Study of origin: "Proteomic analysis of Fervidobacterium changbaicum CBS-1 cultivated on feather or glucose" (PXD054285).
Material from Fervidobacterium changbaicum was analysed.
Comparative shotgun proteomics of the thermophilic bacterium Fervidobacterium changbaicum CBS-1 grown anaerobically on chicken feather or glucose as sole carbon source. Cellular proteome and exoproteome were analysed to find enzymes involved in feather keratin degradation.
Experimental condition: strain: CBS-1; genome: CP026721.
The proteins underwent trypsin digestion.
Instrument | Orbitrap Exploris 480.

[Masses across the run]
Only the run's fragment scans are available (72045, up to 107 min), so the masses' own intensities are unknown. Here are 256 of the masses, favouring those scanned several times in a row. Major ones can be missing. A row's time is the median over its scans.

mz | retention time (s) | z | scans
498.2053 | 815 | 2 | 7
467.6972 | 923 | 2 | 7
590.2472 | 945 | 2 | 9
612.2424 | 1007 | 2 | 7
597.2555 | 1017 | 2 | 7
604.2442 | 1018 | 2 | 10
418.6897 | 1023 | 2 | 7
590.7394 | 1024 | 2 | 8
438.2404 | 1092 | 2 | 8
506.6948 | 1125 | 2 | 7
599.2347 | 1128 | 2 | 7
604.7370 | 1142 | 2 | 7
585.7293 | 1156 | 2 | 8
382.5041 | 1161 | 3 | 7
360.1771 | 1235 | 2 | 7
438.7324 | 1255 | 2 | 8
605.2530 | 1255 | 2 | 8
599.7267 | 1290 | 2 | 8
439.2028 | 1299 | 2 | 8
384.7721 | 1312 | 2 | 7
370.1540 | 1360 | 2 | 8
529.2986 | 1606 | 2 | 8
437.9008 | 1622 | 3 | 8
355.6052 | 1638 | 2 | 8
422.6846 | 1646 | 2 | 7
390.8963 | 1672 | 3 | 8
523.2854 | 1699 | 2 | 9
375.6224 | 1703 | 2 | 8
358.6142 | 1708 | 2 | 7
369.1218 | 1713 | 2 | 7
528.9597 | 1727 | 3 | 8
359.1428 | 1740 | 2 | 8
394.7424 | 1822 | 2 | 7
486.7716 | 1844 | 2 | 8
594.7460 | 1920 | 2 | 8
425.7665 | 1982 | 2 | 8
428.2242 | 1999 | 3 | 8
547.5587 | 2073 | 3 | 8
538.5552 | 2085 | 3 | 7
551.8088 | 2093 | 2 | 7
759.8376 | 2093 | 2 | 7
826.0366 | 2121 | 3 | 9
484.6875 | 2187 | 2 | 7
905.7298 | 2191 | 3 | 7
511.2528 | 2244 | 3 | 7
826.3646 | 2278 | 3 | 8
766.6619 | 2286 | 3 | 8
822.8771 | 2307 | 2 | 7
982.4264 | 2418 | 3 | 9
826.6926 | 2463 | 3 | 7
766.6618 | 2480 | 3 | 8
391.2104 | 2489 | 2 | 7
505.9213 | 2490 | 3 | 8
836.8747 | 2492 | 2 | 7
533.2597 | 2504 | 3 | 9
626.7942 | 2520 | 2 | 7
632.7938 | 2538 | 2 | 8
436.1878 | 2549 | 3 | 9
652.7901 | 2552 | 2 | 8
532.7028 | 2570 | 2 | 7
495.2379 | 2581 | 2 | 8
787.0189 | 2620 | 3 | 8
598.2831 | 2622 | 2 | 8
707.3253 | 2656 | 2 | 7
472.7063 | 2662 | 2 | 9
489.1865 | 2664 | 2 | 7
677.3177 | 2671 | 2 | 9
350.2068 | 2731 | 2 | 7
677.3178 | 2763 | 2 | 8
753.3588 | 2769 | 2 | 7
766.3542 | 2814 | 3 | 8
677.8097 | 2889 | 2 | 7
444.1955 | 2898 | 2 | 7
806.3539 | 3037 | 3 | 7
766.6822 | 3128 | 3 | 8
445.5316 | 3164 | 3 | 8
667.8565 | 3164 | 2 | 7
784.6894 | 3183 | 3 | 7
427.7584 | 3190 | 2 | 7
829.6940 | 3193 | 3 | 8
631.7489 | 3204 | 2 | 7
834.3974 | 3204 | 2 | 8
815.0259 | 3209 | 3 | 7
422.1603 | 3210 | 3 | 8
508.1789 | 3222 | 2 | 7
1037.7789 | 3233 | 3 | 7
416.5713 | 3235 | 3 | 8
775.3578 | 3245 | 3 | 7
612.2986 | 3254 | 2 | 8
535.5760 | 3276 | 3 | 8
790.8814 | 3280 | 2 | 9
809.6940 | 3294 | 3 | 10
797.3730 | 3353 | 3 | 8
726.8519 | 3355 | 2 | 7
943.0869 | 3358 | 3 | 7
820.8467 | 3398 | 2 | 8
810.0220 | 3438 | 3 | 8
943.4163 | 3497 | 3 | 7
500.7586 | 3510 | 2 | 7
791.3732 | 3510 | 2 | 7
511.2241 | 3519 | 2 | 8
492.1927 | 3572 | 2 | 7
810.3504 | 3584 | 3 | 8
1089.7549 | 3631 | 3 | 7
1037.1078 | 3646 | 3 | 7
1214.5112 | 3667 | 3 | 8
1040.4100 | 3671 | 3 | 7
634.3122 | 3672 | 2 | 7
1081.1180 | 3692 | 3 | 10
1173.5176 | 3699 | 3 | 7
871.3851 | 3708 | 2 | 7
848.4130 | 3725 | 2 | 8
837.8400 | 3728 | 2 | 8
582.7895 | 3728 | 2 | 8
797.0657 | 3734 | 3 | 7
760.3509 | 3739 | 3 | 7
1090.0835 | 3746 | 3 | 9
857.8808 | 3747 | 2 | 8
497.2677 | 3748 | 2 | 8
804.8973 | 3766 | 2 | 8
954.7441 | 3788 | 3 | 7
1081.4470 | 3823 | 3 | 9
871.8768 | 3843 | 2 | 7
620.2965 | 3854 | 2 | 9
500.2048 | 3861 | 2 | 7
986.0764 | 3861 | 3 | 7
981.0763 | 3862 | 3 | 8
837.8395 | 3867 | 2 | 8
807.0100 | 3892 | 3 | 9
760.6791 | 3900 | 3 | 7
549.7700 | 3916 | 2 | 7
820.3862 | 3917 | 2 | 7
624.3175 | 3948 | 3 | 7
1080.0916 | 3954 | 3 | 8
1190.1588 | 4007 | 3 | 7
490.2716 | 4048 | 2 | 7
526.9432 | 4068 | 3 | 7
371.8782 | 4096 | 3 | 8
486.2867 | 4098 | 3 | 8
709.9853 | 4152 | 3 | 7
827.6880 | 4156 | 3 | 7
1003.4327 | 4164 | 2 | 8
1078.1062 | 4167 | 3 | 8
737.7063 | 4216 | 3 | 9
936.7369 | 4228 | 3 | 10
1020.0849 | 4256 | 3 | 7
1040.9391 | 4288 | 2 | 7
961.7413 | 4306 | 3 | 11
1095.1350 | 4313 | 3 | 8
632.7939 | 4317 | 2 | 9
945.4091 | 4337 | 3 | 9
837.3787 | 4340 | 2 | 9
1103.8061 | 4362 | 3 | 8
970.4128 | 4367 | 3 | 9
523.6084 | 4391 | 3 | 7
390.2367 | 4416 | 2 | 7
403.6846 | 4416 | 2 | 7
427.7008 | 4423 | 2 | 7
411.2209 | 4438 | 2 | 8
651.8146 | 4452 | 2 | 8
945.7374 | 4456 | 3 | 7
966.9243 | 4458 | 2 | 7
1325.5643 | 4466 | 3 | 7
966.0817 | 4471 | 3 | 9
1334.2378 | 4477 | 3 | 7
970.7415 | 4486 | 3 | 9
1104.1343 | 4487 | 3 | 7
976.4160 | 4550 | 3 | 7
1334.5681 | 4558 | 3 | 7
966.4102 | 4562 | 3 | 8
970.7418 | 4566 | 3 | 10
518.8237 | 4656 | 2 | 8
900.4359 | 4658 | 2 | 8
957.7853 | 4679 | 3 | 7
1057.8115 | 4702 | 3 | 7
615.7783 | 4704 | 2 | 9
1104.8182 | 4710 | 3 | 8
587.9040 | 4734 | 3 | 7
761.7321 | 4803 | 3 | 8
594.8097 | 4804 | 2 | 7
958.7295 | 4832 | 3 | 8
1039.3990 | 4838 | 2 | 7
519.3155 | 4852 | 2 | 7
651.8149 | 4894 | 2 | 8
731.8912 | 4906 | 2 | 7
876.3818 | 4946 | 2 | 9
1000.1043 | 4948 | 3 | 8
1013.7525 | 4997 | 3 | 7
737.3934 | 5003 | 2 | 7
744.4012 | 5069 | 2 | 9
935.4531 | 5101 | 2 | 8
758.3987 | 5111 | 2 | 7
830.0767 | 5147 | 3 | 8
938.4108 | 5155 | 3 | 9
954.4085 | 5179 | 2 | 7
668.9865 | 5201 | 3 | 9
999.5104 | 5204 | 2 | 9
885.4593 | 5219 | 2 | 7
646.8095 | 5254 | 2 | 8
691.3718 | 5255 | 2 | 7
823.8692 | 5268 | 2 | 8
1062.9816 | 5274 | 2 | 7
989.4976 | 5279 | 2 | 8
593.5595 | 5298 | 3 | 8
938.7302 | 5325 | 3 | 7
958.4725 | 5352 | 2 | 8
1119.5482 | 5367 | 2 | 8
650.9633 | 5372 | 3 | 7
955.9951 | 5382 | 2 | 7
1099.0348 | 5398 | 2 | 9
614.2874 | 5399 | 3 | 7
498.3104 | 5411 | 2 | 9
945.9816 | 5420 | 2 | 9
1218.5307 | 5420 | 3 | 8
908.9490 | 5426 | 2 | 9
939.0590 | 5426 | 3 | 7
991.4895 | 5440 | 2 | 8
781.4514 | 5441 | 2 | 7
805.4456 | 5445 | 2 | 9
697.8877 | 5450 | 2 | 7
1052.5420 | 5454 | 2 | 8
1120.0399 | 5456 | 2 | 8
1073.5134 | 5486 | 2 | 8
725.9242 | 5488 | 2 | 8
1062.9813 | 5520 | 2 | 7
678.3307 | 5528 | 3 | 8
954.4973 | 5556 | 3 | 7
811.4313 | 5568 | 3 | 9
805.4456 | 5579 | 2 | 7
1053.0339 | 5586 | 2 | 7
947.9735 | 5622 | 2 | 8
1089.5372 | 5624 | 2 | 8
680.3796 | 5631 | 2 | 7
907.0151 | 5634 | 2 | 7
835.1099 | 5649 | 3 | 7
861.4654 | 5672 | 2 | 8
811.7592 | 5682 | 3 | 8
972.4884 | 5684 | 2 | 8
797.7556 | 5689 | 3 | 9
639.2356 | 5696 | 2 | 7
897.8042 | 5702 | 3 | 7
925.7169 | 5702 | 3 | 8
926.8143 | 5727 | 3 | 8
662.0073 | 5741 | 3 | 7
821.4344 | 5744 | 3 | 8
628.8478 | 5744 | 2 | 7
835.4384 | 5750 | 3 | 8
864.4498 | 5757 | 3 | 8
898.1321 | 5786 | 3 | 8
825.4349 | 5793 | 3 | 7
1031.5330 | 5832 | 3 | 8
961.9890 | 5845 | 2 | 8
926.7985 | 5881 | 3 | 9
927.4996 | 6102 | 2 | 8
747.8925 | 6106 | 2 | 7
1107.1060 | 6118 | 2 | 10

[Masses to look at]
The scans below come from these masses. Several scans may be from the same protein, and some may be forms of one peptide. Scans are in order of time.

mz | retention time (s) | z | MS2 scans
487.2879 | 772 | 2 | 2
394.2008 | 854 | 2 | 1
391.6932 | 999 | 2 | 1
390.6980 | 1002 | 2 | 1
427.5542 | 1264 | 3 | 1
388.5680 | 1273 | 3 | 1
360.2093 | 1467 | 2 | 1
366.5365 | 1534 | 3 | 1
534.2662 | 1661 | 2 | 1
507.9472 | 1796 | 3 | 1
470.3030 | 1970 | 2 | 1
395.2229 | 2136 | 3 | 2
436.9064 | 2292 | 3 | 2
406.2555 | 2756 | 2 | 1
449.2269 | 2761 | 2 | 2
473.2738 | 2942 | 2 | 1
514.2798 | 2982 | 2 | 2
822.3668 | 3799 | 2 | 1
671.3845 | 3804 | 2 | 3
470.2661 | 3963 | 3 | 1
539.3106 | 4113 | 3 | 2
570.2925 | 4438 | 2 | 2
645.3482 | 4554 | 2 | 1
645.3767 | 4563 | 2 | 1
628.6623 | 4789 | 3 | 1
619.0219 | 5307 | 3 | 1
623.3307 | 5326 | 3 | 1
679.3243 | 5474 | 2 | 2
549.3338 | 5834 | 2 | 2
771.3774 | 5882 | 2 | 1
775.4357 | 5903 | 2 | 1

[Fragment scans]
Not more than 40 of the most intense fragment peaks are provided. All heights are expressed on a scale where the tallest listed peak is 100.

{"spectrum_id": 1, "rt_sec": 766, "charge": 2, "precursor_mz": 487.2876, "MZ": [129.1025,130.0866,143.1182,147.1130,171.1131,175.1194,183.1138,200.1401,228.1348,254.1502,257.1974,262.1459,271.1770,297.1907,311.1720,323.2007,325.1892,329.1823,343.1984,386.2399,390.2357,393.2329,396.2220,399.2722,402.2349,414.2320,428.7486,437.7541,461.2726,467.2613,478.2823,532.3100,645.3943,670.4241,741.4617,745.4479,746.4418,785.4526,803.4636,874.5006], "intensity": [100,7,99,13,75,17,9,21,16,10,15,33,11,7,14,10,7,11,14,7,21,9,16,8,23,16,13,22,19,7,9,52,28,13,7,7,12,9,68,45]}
Suggested sequence: LNTLAEGKK [99%]
From: Large ribosomal subunit protein uL1 (rplA, A0ABX5QRZ5)
Interpreted peaks:
129.1025,y1-H2O
130.0866,y1-NH3
147.1130,y1
200.1401,a2
228.1348,b2
257.1974,y2-H2O
311.1720,b3-H2O
323.2007,y6²⁺
329.1823,b3
414.2320,b8²⁺
461.2726,y4
478.2823,prec-H2O²⁺
532.3100,y5
645.3943,y6
746.4418,y7

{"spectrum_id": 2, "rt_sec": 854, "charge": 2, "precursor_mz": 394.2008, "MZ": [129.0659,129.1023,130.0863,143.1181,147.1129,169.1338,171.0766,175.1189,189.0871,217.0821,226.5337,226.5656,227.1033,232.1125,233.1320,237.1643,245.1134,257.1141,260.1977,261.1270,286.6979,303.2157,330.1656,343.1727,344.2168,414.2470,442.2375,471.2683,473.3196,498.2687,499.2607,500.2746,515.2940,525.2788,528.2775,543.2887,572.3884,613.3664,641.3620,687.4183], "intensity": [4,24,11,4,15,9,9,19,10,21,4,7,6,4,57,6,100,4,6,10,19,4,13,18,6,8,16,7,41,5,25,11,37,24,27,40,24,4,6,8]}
Suggested sequence: RGEVTPE [85%]
From: Carbohydrate ABC transporter substrate-binding protein (CBS1_00525, A0ABX5QPJ0)
Interpreted peaks:
227.1033,y2-H2O
245.1134,y2
330.1656,int(EVT)
343.1727,b3
414.2470,a4
442.2375,b4
515.2940,a5
525.2788,b5-H2O
543.2887,b5

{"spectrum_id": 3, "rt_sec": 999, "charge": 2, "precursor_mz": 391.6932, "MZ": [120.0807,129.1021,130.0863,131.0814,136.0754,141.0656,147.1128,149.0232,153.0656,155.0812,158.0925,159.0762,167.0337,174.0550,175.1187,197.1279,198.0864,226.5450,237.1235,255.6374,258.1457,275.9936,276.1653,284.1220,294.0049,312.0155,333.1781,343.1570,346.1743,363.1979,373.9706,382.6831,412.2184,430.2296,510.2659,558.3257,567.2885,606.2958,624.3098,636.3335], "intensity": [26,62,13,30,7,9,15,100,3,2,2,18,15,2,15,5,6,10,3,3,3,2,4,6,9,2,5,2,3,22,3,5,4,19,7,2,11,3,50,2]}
Suggested sequence: GTGGFSTR [99%]
From: TrkH family potassium uptake protein (CBS1_07310, A0ABX5QSR2)
Interpreted peaks:
120.0807,F immonium
131.0814,a2
141.0656,b2-H2O
158.0925,y1-NH3
159.0762,b2
175.1187,y1
198.0864,b3-H2O
255.6374,y4²⁺
276.1653,y2
346.1743,y3-NH3
363.1979,y3
382.6831,prec-H2O²⁺
510.2659,y4
567.2885,y5
606.2958,y6-H2O
624.3098,y6

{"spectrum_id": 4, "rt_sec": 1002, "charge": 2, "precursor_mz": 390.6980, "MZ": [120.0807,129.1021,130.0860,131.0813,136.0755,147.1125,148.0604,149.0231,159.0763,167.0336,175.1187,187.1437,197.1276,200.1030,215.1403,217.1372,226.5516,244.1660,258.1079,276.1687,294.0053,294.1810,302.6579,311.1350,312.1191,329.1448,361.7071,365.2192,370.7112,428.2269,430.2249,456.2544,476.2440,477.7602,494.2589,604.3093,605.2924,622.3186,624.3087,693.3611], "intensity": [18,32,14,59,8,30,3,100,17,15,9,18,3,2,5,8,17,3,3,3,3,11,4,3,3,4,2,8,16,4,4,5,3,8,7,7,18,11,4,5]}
Suggested sequence: SAQEAFK [99%]
From: Carbohydrate ABC transporter substrate-binding protein (CBS1_00525, A0ABX5QPJ0)
Interpreted peaks:
120.0807,F immonium
129.1021,y1-H2O
130.0860,y1-NH3
131.0813,a2
147.1125,y1
159.0763,b2
200.1030,int(AQ)
258.1079,int(QE)
276.1687,y2-H2O
294.1810,y2
302.6579,y5-H2O²⁺
311.1350,int(AQE-H2O)
329.1448,int(AQE)
365.2192,y3
494.2589,y4
604.3093,y5-H2O
605.2924,y5-NH3
622.3186,y5
693.3611,y6

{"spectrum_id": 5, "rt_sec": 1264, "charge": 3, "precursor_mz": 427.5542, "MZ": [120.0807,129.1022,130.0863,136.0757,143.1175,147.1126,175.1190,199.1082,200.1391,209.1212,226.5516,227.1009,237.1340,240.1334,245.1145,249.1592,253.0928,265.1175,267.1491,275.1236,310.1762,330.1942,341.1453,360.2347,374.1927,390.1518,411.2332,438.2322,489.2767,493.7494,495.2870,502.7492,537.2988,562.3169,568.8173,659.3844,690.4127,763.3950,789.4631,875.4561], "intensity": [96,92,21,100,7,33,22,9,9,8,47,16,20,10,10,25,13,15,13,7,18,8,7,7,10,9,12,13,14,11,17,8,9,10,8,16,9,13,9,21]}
Suggested sequence: LYESEGIEKGR [99%]
From: Carbohydrate ABC transporter substrate-binding protein (CBS1_00525, A0ABX5QPJ0)
Interpreted peaks:
136.0757,Y immonium
175.1190,y1
249.1592,a2
330.1942,y6²⁺
360.2347,y3
438.2322,y8²⁺
489.2767,y4
493.7494,y9-H2O²⁺
502.7492,y9²⁺
659.3844,y6
875.4561,y8

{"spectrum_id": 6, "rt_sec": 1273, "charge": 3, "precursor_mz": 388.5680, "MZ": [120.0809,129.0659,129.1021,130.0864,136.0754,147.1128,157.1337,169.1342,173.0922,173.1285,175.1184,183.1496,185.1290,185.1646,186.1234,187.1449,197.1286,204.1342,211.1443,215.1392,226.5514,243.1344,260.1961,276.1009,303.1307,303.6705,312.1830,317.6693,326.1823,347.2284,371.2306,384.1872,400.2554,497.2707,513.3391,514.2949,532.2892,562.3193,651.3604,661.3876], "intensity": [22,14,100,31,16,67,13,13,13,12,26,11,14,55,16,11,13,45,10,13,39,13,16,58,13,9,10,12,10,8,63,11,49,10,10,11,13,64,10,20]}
Suggested sequence: KTGNIHIPVGK [99%]
From: Large ribosomal subunit protein uL1 (rplA, A0ABX5QRZ5)
Interpreted peaks:
129.1021,y1-H2O
130.0864,y1-NH3
147.1128,y1
186.1234,y2-H2O
204.1342,y2
317.6693,b6-NH3²⁺
326.1823,b6²⁺
384.1872,b4-NH3
400.2554,y4
497.2707,b5-NH3
513.3391,y5
514.2949,b5
651.3604,b6

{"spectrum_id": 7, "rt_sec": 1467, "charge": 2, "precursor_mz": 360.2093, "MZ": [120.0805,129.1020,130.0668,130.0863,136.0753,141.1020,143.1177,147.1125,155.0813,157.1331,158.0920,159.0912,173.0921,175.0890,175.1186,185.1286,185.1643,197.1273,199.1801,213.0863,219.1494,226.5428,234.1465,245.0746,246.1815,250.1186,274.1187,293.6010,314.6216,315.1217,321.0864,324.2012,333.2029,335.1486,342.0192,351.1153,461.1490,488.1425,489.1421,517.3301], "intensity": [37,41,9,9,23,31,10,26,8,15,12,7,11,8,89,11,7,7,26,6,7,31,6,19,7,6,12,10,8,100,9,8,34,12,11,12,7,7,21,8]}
Suggested sequence: MAAVLSK [65%]
From: Carbohydrate ABC transporter substrate-binding protein (CBS1_00525, A0ABX5QPJ0), if the peptide is right
Interpreted peaks:
129.1020,y1-H2O
130.0863,y1-NH3
147.1125,y1
175.0890,a2
234.1465,y2
274.1187,b3
517.3301,y5

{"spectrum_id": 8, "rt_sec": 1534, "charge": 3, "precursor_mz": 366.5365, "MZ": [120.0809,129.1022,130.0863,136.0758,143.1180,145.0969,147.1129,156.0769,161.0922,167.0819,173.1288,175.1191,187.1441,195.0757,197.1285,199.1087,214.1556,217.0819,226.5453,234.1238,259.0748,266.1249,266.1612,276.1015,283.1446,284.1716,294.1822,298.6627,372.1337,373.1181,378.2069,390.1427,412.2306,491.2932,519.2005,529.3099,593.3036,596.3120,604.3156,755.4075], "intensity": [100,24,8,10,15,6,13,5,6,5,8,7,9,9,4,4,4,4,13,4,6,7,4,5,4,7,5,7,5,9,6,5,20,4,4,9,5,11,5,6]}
Suggested sequence: STISLPHGTGK [60%]
From: Large ribosomal subunit protein uL1 (rplA, A0ABX5QRZ5), if the peptide is right
Interpreted peaks:
129.1022,y1-H2O
130.0863,y1-NH3
147.1129,y1
161.0922,a2
298.6627,y6²⁺
596.3120,y6

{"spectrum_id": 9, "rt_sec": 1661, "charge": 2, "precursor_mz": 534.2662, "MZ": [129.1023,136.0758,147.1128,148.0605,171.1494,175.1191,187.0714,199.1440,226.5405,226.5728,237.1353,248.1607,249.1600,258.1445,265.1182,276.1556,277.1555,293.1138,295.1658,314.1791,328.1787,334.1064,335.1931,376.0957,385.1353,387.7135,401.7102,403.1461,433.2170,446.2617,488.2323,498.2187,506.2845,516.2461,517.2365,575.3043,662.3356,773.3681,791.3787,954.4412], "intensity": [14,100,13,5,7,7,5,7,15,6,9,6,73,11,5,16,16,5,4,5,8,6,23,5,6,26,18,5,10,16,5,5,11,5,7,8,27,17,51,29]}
Relative to scan 5, the neutral mass is about 213.12 Da lighter. Shifted by that mass: scan 5's y3 to 147.1128 (y1 here), y4 to 276.1556 (y2 here), y6 to 446.2617 (y4 here), y8 to 662.3356 (y6 here).
Suggested sequence: LYESEGIEK [99%]
From: Carbohydrate ABC transporter substrate-binding protein (CBS1_00525, A0ABX5QPJ0)
Interpreted peaks:
129.1023,y1-H2O
136.0758,Y immonium
147.1128,y1
187.0714,int(EG)
249.1600,a2
258.1445,y2-H2O
265.1182,int(YE-CO)
276.1556,y2
277.1555,b2
293.1138,int(YE)
403.1461,int(ESEG)
446.2617,y4
575.3043,y5
662.3356,y6
773.3681,y7-H2O
791.3787,y7
954.4412,y8

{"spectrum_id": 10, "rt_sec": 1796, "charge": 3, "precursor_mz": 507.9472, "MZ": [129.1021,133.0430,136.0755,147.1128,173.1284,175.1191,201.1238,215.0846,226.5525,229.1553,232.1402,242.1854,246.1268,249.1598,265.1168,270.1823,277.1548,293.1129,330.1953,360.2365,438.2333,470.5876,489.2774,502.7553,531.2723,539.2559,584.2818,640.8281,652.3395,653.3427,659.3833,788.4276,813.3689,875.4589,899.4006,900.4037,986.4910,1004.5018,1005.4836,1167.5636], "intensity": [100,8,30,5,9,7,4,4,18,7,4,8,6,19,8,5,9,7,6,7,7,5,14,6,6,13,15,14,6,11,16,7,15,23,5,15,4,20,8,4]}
Relative to scan 5, this peptide measures about 241.18 Da heavier. Shared peaks include that scan's y1, y3, y4, y6, y6²⁺, y8, y8²⁺ and y9²⁺.
Suggested sequence: LKLYESEGIEKGR [99%]
From: Carbohydrate ABC transporter substrate-binding protein (CBS1_00525, A0ABX5QPJ0)
Interpreted peaks:
136.0755,Y immonium
175.1191,y1
232.1402,y2
242.1854,b2
330.1953,y6²⁺
360.2365,y3
438.2333,y8²⁺
489.2774,y4
502.7553,y9²⁺
584.2818,y10²⁺
640.8281,y11²⁺
659.3833,y6
788.4276,y7
875.4589,y8
986.4910,y9-H2O
1004.5018,y9
1167.5636,y10

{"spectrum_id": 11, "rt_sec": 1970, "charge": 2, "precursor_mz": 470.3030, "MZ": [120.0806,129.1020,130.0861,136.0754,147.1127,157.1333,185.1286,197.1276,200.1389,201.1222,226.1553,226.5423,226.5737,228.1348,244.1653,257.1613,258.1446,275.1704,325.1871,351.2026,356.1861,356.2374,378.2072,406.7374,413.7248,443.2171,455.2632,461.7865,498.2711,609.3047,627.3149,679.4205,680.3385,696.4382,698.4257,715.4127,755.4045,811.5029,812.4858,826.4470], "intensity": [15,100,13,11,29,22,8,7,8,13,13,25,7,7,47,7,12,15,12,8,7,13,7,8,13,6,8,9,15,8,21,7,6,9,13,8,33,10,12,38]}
Suggested sequence: KLNLQVPK [99%]
From: Carbohydrate ABC transporter substrate-binding protein (CBS1_00525, A0ABX5QPJ0)
Interpreted peaks:
129.1020,y1-H2O
130.0861,y1-NH3
147.1127,y1
226.1553,b4-H2O²⁺
244.1653,y2
325.1871,int(QVP)
455.2632,int(NLQV)
461.7865,prec-NH3²⁺
696.4382,b6
698.4257,y6
811.5029,y7
Probably co-isolated: IAKEFGFK (2+, m/z 470.27): b2 185.1286, y3 351.2026, y4 498.2711, y5 627.3149, y6 755.4045, y7 826.4470

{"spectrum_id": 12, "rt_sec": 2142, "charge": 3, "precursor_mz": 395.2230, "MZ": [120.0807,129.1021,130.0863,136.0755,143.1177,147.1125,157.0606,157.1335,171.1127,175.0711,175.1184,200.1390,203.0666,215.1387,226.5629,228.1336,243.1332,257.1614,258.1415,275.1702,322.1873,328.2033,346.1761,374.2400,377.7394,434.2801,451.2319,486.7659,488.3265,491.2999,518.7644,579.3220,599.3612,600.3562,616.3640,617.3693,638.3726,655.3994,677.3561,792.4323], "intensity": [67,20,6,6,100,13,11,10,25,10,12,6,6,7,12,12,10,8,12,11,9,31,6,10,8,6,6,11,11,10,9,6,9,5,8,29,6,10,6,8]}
Suggested sequence: SDNLVPNIRR [99%]
From: TrkH family potassium uptake protein (CBS1_07310, A0ABX5QSR2)
Interpreted peaks:
175.0711,a2
175.1184,y1
203.0666,b2
328.2033,y5²⁺
377.7394,y6²⁺
434.2801,y7²⁺
491.2999,y8²⁺
638.3726,y5-NH3
655.3994,y5

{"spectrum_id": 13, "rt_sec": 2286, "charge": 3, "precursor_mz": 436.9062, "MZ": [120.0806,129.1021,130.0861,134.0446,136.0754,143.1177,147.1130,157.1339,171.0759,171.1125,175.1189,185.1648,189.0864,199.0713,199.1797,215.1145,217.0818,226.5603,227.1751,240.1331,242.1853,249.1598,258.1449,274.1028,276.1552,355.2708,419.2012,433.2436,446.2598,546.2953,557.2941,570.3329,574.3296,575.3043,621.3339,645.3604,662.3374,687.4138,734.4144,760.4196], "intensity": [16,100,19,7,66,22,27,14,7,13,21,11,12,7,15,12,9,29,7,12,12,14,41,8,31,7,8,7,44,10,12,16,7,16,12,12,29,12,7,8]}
Compared with scan 10, this peptide measures about 213.12 Da lighter. The peaks in common include that scan's b2. Shifted by that mass: scan 10's y3 to 147.1130 (y1 here), y4 to 276.1552 (y2 here), y6 to 446.2598 (y4 here), y7 to 575.3043 (y5 here), y8 to 662.3374 (y6 here).
Suggested sequence: LKLYESEGIEK [99%]
From: Carbohydrate ABC transporter substrate-binding protein (CBS1_00525, A0ABX5QPJ0)
Interpreted peaks:
129.1021,y1-H2O
130.0861,y1-NH3
136.0754,Y immonium
143.1177,int(GI-CO)
147.1130,y1
171.1125,int(GI)
189.0864,int(ES-CO)
199.0713,int(ES-H2O)
217.0818,int(ES)
242.1853,b2
258.1449,y2-H2O
274.1028,int(SEG)
276.1552,y2
355.2708,b3
446.2598,y4
557.2941,y5-H2O
575.3043,y5
662.3374,y6
734.4144,b6

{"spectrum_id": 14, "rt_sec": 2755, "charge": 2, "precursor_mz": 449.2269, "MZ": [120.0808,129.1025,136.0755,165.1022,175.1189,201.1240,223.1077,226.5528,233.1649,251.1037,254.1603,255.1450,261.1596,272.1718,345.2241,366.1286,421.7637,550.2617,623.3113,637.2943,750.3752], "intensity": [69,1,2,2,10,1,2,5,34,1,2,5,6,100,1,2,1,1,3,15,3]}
Suggested sequence: FLSYDPR [99%]
From: Carbohydrate ABC transporter substrate-binding protein (CBS1_00525, A0ABX5QPJ0)
Interpreted peaks:
120.0808,F immonium
136.0755,Y immonium
175.1189,y1
201.1240,int(LS)
223.1077,int(SY-CO)
233.1649,a2
251.1037,int(SY)
254.1603,y2-H2O
255.1450,y2-NH3
261.1596,b2
272.1718,y2
366.1286,int(SYD)
550.2617,y4
637.2943,y5
750.3752,y6

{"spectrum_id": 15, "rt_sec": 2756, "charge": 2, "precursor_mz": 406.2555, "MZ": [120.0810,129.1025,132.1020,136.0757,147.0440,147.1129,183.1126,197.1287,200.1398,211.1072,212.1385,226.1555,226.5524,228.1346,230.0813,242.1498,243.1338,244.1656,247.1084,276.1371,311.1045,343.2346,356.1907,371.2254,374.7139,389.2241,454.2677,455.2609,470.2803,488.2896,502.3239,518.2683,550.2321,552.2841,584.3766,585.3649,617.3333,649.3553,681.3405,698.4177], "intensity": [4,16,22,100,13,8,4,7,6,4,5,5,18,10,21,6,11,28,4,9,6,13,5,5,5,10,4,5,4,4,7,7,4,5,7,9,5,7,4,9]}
Compared with scan 11, this peptide measures about 128.10 Da lighter. Shared peaks include that scan's y1, y2 and y6.
Suggested sequence: LNLQVPK [99%]
From: Carbohydrate ABC transporter substrate-binding protein (CBS1_00525, A0ABX5QPJ0)
Interpreted peaks:
129.1025,y1-H2O
147.1129,y1
200.1398,a2
211.1072,b2-NH3
226.1555,y2-H2O
228.1346,b2
244.1656,y2
343.2346,y3
356.1907,int(NLQ)
454.2677,y4-NH3
455.2609,int(NLQV)
584.3766,y5
698.4177,y6

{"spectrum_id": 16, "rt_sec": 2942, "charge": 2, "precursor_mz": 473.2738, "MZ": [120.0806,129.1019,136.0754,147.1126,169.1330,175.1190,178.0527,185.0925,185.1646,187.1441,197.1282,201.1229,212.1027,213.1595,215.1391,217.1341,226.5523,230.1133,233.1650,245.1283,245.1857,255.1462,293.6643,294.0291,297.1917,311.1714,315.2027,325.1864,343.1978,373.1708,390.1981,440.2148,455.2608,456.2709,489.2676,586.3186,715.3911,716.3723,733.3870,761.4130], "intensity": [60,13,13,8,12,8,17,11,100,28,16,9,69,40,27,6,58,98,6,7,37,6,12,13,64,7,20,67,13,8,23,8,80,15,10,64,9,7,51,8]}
Suggested sequence: VIFPVNEK [99%]
From: Carbohydrate ABC transporter substrate-binding protein (CBS1_00525, A0ABX5QPJ0)
Interpreted peaks:
120.0806,F immonium
129.1019,y1-H2O
147.1126,y1
185.1646,a2
213.1595,b2
293.6643,y5²⁺
311.1714,int(PVN)
373.1708,y3-NH3
390.1981,y3
440.2148,int(PVNE)
489.2676,y4
586.3186,y5
733.3870,y6

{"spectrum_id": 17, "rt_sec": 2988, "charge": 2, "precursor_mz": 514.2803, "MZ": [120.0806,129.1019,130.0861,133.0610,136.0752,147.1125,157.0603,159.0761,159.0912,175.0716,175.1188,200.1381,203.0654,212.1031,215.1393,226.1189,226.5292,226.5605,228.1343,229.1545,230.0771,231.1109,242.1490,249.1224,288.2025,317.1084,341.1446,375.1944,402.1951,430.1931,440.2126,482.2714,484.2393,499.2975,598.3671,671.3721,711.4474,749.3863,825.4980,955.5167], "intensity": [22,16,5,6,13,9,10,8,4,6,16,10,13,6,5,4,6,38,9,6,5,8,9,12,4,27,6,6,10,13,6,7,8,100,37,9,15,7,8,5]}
Compared with scan 12, the neutral mass is about 156.10 Da lighter. Recurring here: that scan's b2 and y1. Moved by the same mass: scan 12's y5 to 499.2975 (y4 here).
Suggested sequence: SDNLVPNIR [99%]
From: TrkH family potassium uptake protein (CBS1_07310, A0ABX5QSR2)
Interpreted peaks:
175.0716,a2
175.1188,y1
200.1381,int(NL-CO)
203.0654,b2
212.1031,int(PN)
228.1343,int(NL)
230.0771,int(DN)
288.2025,y2
317.1084,b3
402.1951,a4
430.1931,b4
482.2714,y4-NH3
499.2975,y4
598.3671,y5
711.4474,y6
825.4980,y7

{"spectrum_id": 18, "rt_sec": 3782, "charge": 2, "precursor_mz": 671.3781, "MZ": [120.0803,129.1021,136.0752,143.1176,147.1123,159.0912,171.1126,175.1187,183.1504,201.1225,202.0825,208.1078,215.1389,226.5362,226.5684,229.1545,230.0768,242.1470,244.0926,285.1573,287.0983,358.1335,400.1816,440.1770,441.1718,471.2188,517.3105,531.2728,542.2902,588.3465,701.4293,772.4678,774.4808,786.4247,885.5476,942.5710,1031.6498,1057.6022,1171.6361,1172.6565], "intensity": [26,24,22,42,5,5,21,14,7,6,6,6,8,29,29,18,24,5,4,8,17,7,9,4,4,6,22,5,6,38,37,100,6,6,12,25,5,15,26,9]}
Suggested sequence: AVNDGIAIAGVVSR [99%]
From: Solute-binding protein family 3/N-terminal domain-containing protein (CBS1_06935, A0ABX5QSQ2)
Interpreted peaks:
143.1176,a2
171.1126,b2
175.1187,y1
202.0825,int(ND-CO)
230.0768,int(ND)
285.1573,b3
287.0983,int(NDG)
400.1816,b4
440.1770,b5-NH3
517.3105,y5
588.3465,y6
701.4293,y7
772.4678,y8
885.5476,y9
942.5710,y10
1057.6022,y11
1171.6361,y12

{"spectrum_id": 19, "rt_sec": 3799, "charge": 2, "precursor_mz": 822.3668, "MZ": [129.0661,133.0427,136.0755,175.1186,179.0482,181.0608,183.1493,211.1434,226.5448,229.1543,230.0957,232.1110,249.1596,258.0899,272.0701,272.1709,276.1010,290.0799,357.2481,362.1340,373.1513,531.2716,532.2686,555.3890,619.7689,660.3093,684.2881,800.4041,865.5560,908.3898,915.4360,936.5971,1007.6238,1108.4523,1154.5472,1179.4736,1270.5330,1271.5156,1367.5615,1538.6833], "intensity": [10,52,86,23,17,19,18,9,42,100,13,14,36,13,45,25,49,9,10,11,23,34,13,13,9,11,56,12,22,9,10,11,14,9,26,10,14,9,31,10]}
Suggested sequence: no confident match

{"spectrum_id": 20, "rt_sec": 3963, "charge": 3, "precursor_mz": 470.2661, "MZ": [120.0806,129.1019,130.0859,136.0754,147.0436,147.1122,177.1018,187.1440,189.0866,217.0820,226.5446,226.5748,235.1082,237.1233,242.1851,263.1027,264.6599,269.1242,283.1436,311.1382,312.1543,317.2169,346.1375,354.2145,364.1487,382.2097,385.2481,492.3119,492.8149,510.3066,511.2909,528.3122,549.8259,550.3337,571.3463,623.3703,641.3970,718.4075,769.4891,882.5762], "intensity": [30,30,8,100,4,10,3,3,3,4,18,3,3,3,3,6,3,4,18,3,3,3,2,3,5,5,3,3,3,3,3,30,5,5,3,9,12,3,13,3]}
Suggested sequence: YFDTLKIPNGIK [99%]
From: Carbohydrate ABC transporter substrate-binding protein (CBS1_00525, A0ABX5QPJ0)
Interpreted peaks:
120.0806,F immonium
129.1019,y1-H2O
130.0859,y1-NH3
136.0754,Y immonium
147.1122,y1
189.0866,int(DT-CO)
217.0820,int(DT)
235.1082,int(FD-CO)
242.1851,y2-H2O
263.1027,int(FD)
264.6599,y5²⁺
269.1242,int(PNG)
283.1436,a2
311.1382,b2
317.2169,y3
346.1375,int(FDT-H2O)
364.1487,int(FDT)
382.2097,int(IPNG)
385.2481,y7²⁺
492.3119,y9²⁺
492.8149,y9²⁺+i
511.2909,y5-NH3
528.3122,y5
549.8259,y10²⁺
641.3970,y6
769.4891,y7
882.5762,y8

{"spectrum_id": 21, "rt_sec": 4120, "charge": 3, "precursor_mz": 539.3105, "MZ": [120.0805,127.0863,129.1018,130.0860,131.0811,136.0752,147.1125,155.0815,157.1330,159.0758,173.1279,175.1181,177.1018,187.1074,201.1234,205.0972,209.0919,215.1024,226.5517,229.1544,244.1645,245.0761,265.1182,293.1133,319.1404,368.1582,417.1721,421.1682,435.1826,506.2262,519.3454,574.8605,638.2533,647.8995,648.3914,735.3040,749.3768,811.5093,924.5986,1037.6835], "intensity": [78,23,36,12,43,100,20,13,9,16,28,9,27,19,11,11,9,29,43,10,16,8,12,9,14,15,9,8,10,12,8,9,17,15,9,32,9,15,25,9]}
Suggested sequence: SAYEQILALRPAGVK [90%]
From: Large ribosomal subunit protein uL1 (rplA, A0ABX5QRZ5)
Interpreted peaks:
129.1018,y1-H2O
130.0860,y1-NH3
131.0811,a2
136.0752,Y immonium
147.1125,y1
159.0758,b2
229.1544,y2-NH3
421.1682,int(YEQ)
519.3454,y10²⁺
574.8605,y11-NH3²⁺
647.8995,y12²⁺
811.5093,y8
924.5986,y9
1037.6835,y10

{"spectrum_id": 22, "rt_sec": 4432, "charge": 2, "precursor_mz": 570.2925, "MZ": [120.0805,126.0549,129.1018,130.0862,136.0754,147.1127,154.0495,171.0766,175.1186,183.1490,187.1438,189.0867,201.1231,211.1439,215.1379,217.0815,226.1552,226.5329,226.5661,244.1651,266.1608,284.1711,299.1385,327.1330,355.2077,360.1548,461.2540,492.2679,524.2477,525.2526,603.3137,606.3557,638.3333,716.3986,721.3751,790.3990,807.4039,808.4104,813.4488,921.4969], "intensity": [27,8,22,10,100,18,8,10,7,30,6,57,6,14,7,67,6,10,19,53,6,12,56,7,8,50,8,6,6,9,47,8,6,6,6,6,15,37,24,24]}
Suggested sequence: YYPLPFDPK [99%]
From: Carbohydrate ABC transporter substrate-binding protein (CBS1_00525, A0ABX5QPJ0)
Interpreted peaks:
120.0805,F immonium
129.1018,y1-H2O
130.0862,y1-NH3
136.0754,Y immonium
147.1127,y1
183.1490,int(PL-CO)
211.1439,int(PL)
226.1552,y2-H2O
244.1651,y2
299.1385,a2
327.1330,b2
360.1548,int(PFD)
603.3137,y5
716.3986,y6
813.4488,y7

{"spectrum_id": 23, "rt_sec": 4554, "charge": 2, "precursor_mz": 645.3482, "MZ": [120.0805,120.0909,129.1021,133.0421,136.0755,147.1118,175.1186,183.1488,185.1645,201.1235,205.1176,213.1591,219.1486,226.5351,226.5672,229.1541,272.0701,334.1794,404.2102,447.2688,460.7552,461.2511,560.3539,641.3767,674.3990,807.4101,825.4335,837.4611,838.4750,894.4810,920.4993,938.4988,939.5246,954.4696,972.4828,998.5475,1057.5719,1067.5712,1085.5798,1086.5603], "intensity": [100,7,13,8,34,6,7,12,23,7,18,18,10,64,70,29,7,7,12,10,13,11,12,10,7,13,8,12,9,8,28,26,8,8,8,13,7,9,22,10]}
Suggested sequence: LPVHINYTFVS [98%]
From: Carbohydrate ABC transporter substrate-binding protein (CBS1_00525, A0ABX5QPJ0)
Interpreted peaks:
120.0805,F immonium
136.0755,Y immonium
183.1488,a2
205.1176,y2
334.1794,y3-H2O
447.2688,b4
460.7552,b8-H2O²⁺
461.2511,b8-NH3²⁺
560.3539,b5
674.3990,b6
837.4611,b7
920.4993,b8-H2O
938.4988,b8
1067.5712,b9-H2O
1085.5798,b9

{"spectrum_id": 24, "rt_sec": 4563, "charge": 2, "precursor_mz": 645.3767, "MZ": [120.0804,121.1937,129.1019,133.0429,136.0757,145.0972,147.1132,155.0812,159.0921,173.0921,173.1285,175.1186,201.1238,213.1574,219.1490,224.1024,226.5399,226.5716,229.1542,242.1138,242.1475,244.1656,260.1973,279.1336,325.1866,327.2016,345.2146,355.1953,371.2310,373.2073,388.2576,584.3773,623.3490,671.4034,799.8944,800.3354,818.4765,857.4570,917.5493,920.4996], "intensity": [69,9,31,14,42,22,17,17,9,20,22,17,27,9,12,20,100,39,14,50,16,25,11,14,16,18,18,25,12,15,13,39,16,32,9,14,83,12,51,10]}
Suggested sequence: ATSLVFSPVQLK [99%]
From: Solute-binding protein family 3/N-terminal domain-containing protein (CBS1_06935, A0ABX5QSQ2)
Interpreted peaks:
120.0804,F immonium
129.1019,y1-H2O
145.0972,a2
147.1132,y1
155.0812,b2-H2O
173.0921,b2
173.1285,int(SL-CO)
201.1238,int(SL)
242.1138,b3-H2O
260.1973,y2
325.1866,int(PVQ)
327.2016,y6-H2O²⁺
345.2146,a4
355.1953,b4-H2O
371.2310,y3-NH3
373.2073,b4
388.2576,y3
584.3773,y5
671.4034,y6
818.4765,y7
917.5493,y8

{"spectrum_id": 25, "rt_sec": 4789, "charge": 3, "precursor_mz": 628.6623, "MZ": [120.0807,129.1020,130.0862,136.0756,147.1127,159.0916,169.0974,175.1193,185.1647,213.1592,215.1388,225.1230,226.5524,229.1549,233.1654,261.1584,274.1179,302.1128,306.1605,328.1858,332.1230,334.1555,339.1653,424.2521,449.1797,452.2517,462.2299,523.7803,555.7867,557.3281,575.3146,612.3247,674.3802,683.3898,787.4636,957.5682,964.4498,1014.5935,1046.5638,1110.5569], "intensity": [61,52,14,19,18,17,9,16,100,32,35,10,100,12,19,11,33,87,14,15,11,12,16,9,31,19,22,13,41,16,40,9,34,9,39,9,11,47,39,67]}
Suggested sequence: LVDWFIPATM(ox)HPDVVK [90%]
From: Carbohydrate ABC transporter substrate-binding protein (CBS1_00525, A0ABX5QPJ0)
Interpreted peaks:
120.0807,F immonium
129.1020,y1-H2O
130.0862,y1-NH3
147.1127,y1
159.0916,W immonium
185.1647,a2
213.1592,b2
229.1549,y2-NH3
328.1858,b3
449.1797,int(DWF)
523.7803,y10-CH4SO²⁺
555.7867,y10²⁺
557.3281,y5
612.3247,y11²⁺
1046.5638,y10-CH4SO
1110.5569,y10

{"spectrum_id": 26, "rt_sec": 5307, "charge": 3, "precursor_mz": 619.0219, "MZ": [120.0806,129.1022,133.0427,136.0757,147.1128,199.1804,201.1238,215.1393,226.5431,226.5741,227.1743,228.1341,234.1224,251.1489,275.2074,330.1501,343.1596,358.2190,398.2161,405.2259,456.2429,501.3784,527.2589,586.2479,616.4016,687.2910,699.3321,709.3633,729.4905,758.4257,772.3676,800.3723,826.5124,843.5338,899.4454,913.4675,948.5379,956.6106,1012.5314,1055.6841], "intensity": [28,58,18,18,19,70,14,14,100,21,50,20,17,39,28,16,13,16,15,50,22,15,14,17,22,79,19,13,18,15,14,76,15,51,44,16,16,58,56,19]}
Suggested sequence: LHFEC(cam)IVLNLDLLKK [99%]
From: Carbohydrate ABC transporter substrate-binding protein (CBS1_00525, A0ABX5QPJ0)
Interpreted peaks:
120.0806,F immonium
129.1022,y1-H2O
133.0427,C(cam) immonium
147.1128,y1
199.1804,int(LL-CO)
227.1743,int(LL)
228.1341,int(LN)
251.1489,b2
275.2074,y2
343.1596,int(NLD)
398.2161,b3
456.2429,int(LNLD)
501.3784,y4
527.2589,b4
616.4016,y5
687.2910,b5
729.4905,y6
800.3723,b6
826.5124,y7-NH3
843.5338,y7
899.4454,b7
956.6106,y8
1012.5314,b8
1055.6841,y9

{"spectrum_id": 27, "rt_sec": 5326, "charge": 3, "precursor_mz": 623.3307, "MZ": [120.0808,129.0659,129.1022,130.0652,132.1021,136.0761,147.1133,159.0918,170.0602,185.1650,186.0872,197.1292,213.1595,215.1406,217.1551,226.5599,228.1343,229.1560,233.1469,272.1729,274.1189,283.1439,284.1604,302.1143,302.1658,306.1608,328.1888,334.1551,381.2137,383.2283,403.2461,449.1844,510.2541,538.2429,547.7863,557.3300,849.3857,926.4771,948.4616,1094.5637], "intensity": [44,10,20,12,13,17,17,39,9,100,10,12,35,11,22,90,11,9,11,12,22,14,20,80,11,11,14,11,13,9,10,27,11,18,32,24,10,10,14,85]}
Compared with scan 25, this peptide measures about 15.99 Da lighter. Shared peaks include that scan's b2, b3, y1 and y5. Moved by the same mass, divided by the ion's charge: scan 25's y10 to 1094.5637, y10²⁺ to 547.7863.
Suggested sequence: LVDWFIPATMHPDVVK [90%]
From: Carbohydrate ABC transporter substrate-binding protein (CBS1_00525, A0ABX5QPJ0)
Interpreted peaks:
120.0808,F immonium
129.1022,y1-H2O
147.1133,y1
159.0918,W immonium
185.1650,a2
213.1595,b2
229.1560,y2-NH3
274.1189,int(DW-CO)
302.1143,int(DW)
306.1608,int(WF-CO)
328.1888,b3
334.1551,int(WF)
383.2283,int(IPAT)
449.1844,int(DWF)
538.2429,int(PATMH)
547.7863,y10²⁺
557.3300,y5
926.4771,y8
1094.5637,y10

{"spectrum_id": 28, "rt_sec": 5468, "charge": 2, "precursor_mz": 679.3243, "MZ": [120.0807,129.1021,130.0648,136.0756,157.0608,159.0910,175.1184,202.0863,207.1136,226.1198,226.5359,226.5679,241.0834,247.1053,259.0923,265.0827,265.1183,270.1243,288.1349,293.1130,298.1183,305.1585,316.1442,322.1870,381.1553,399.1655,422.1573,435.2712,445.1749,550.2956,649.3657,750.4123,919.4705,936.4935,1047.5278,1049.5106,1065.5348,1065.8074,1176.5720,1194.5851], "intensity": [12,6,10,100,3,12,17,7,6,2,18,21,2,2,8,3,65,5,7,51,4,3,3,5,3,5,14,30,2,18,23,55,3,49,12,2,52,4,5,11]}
Suggested sequence: YEEWTVDLFR [99%]
From: Carbohydrate ABC transporter substrate-binding protein (CBS1_00525, A0ABX5QPJ0)
Interpreted peaks:
120.0807,F immonium
136.0756,Y immonium
159.0910,W immonium
175.1184,y1
241.0834,int(EE-H2O)
259.0923,int(EE)
265.1183,a2
270.1243,int(WT-H2O)
288.1349,int(WT)
293.1130,b2
305.1585,y2-NH3
322.1870,y2
422.1573,b3
435.2712,y3
445.1749,int(EEW)
550.2956,y4
649.3657,y5
750.4123,y6
919.4705,y7-NH3
936.4935,y7
1047.5278,y8-H2O
1065.5348,y8
1176.5720,y9-H2O
1194.5851,y9

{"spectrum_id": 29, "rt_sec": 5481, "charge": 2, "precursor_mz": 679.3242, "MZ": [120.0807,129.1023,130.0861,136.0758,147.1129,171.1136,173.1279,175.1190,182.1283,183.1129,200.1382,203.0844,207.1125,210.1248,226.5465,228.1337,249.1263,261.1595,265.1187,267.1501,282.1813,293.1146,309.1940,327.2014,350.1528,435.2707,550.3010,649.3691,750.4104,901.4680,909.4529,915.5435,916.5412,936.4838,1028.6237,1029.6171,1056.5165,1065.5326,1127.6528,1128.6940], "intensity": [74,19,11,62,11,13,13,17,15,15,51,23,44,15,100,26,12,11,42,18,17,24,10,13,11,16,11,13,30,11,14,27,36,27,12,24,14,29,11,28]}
The same precursor as scan 28 and at about the same time. The peaks in common include scan 28's b2, y1, y3, y4, y5, y6, y7 and y8.
Suggested sequence: YEEWTVDLFR [99%]
From: Carbohydrate ABC transporter substrate-binding protein (CBS1_00525, A0ABX5QPJ0)
Interpreted peaks:
120.0807,F immonium
136.0758,Y immonium
175.1190,y1
265.1187,a2
293.1146,b2
435.2707,y3
550.3010,y4
649.3691,y5
750.4104,y6
936.4838,y7
1065.5326,y8

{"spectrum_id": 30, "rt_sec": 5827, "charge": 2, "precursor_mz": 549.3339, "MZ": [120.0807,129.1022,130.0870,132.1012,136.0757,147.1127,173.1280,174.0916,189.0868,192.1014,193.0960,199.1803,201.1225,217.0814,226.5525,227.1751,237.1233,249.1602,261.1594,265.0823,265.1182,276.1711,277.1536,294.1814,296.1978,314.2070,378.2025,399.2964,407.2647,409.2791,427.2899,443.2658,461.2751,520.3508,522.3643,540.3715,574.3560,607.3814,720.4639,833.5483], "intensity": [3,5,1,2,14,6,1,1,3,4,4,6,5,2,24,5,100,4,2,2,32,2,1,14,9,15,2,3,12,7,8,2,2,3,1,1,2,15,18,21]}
Suggested sequence: YITSILIFK [98%]
From: Solute-binding protein family 3/N-terminal domain-containing protein (CBS1_06935, A0ABX5QSQ2)
Interpreted peaks:
120.0807,F immonium
129.1022,y1-H2O
130.0870,y1-NH3
136.0757,Y immonium
147.1127,y1
249.1602,a2
276.1711,y2-H2O
277.1536,b2
294.1814,y2
296.1978,int(SIL-H2O)
314.2070,int(SIL)
378.2025,b3
407.2647,y3
427.2899,int(SILI)
520.3508,y4
720.4639,y6

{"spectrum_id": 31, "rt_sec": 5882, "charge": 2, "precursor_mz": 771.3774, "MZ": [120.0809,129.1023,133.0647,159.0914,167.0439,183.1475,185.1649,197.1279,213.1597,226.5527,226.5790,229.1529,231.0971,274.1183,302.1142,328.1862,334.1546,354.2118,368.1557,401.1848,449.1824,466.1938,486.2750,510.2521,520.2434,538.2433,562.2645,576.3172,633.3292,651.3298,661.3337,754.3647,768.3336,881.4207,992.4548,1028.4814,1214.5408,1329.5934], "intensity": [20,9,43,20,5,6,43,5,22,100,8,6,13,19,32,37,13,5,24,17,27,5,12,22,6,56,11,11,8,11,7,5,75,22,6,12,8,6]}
Compared with scan 27, the neutral mass is about 326.23 Da lighter. Shared peaks include scan 27's b2 and b3. Shifted by that mass: that scan's y5 to 231.0971 (y2 here), y10 to 768.3336 (y7 here).
Suggested sequence: LVDWFIPATMHPD [99%]
From: Carbohydrate ABC transporter substrate-binding protein (CBS1_00525, A0ABX5QPJ0)
Interpreted peaks:
120.0809,F immonium
159.0914,W immonium
185.1649,a2
213.1597,b2
231.0971,y2
328.1862,b3
368.1557,y3
401.1848,int(VDW)
449.1824,int(DWF)
538.2433,int(PATMH)
562.2645,int(DWFI)
661.3337,b5
768.3336,y7
881.4207,y8
1028.4814,y9
1329.5934,y11

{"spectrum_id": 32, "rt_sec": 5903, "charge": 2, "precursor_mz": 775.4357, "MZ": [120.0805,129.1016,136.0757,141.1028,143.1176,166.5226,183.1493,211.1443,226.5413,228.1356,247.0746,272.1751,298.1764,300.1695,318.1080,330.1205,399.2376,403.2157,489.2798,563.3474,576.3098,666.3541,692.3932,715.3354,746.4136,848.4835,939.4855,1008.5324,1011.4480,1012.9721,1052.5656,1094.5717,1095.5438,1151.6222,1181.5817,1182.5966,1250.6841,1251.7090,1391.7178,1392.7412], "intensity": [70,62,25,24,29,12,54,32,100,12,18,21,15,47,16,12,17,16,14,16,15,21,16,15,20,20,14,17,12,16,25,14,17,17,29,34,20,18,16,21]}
Suggested sequence: LWVVINTLYDSVK [75%]
From: TrkH family potassium uptake protein (CBS1_07310, A0ABX5QSR2), if the peptide is right
Interpreted peaks:
129.1016,y1-H2O
136.0757,Y immonium
272.1751,a2
300.1695,b2
399.2376,b3
576.3098,y10²⁺
939.4855,y8
1052.5656,y9
1151.6222,y10
1250.6841,y11

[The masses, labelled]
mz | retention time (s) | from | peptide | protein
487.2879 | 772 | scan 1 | LNTLAEGKK | rplA
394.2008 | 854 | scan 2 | RGEVTPE | Carbohydrate ABC transporter substrate-binding protein (A0ABX5QPJ0)
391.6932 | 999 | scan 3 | GTGGFSTR | TrkH family potassium uptake protein (A0ABX5QSR2)
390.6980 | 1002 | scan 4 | SAQEAFK | Carbohydrate ABC transporter substrate-binding protein (A0ABX5QPJ0)
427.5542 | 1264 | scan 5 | LYESEGIEKGR | Carbohydrate ABC transporter substrate-binding protein (A0ABX5QPJ0)
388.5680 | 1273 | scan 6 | KTGNIHIPVGK | rplA
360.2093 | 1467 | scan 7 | MAAVLSK (uncertain) | Carbohydrate ABC transporter substrate-binding protein (A0ABX5QPJ0), if the peptide is right
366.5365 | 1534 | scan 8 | STISLPHGTGK (uncertain) | rplA, if the peptide is right
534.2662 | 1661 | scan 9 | LYESEGIEK | Carbohydrate ABC transporter substrate-binding protein (A0ABX5QPJ0)
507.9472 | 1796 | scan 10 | LKLYESEGIEKGR | Carbohydrate ABC transporter substrate-binding protein (A0ABX5QPJ0)
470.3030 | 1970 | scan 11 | KLNLQVPK | Carbohydrate ABC transporter substrate-binding protein (A0ABX5QPJ0)
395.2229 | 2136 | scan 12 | SDNLVPNIRR | TrkH family potassium uptake protein (A0ABX5QSR2)
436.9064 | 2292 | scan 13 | LKLYESEGIEK | Carbohydrate ABC transporter substrate-binding protein (A0ABX5QPJ0)
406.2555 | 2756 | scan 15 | LNLQVPK | Carbohydrate ABC transporter substrate-binding protein (A0ABX5QPJ0)
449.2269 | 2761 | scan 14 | FLSYDPR | Carbohydrate ABC transporter substrate-binding protein (A0ABX5QPJ0)
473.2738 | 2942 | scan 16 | VIFPVNEK | Carbohydrate ABC transporter substrate-binding protein (A0ABX5QPJ0)
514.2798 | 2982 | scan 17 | SDNLVPNIR | TrkH family potassium uptake protein (A0ABX5QSR2)
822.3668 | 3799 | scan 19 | unknown | -
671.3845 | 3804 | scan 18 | AVNDGIAIAGVVSR | Solute-binding protein family 3/N-terminal domain-containing protein (A0ABX5QSQ2)
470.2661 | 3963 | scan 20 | YFDTLKIPNGIK | Carbohydrate ABC transporter substrate-binding protein (A0ABX5QPJ0)
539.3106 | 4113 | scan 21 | SAYEQILALRPAGVK | rplA
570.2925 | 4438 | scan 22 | YYPLPFDPK | Carbohydrate ABC transporter substrate-binding protein (A0ABX5QPJ0)
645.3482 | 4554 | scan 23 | LPVHINYTFVS | Carbohydrate ABC transporter substrate-binding protein (A0ABX5QPJ0)
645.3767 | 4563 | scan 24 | ATSLVFSPVQLK | Solute-binding protein family 3/N-terminal domain-containing protein (A0ABX5QSQ2)
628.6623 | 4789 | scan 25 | LVDWFIPATM(ox)HPDVVK | Carbohydrate ABC transporter substrate-binding protein (A0ABX5QPJ0)
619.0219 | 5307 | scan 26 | LHFEC(cam)IVLNLDLLKK | Carbohydrate ABC transporter substrate-binding protein (A0ABX5QPJ0)
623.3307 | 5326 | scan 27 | LVDWFIPATMHPDVVK | Carbohydrate ABC transporter substrate-binding protein (A0ABX5QPJ0)
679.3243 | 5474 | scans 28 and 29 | YEEWTVDLFR | Carbohydrate ABC transporter substrate-binding protein (A0ABX5QPJ0)
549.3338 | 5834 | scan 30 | YITSILIFK | Solute-binding protein family 3/N-terminal domain-containing protein (A0ABX5QSQ2)
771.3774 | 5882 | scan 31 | LVDWFIPATMHPD | Carbohydrate ABC transporter substrate-binding protein (A0ABX5QPJ0)
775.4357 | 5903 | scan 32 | LWVVINTLYDSVK (uncertain) | TrkH family potassium uptake protein (A0ABX5QSR2), if the peptide is right

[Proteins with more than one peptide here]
- Scans 1, 6 and 21: 3 peptides of Large ribosomal subunit protein uL1 (rplA, A0ABX5QRZ5). These scans cover residues 168-178, 192-206 and 227-235 of its 235 residues. Scan 8 may belong here too.
- Scans 2, 4, 5, 9, 10, 11, 13, 14, 15, 16, 20, 22, 23, 25, 26, 27, 28, 29 and 31: 17 peptides of Carbohydrate ABC transporter substrate-binding protein (CBS1_00525, A0ABX5QPJ0). These scans cover residues 113-119, 131-162, 286-294, 299-309, 324-330, 336-376, 404-411 and 414-420 of its 462 residues. Scan 7 may belong here too.
- Scans 3, 12 and 17: 3 peptides of TrkH family potassium uptake protein (CBS1_07310, A0ABX5QSR2). These scans cover residues 167-176 and 215-222 of its 501 residues. Scan 32 may belong here too.
- Scans 18, 24 and 30: 3 peptides of Solute-binding protein family 3/N-terminal domain-containing protein (CBS1_06935, A0ABX5QSQ2). These scans cover residues 170-183, 198-209 and 271-279 of its 446 residues.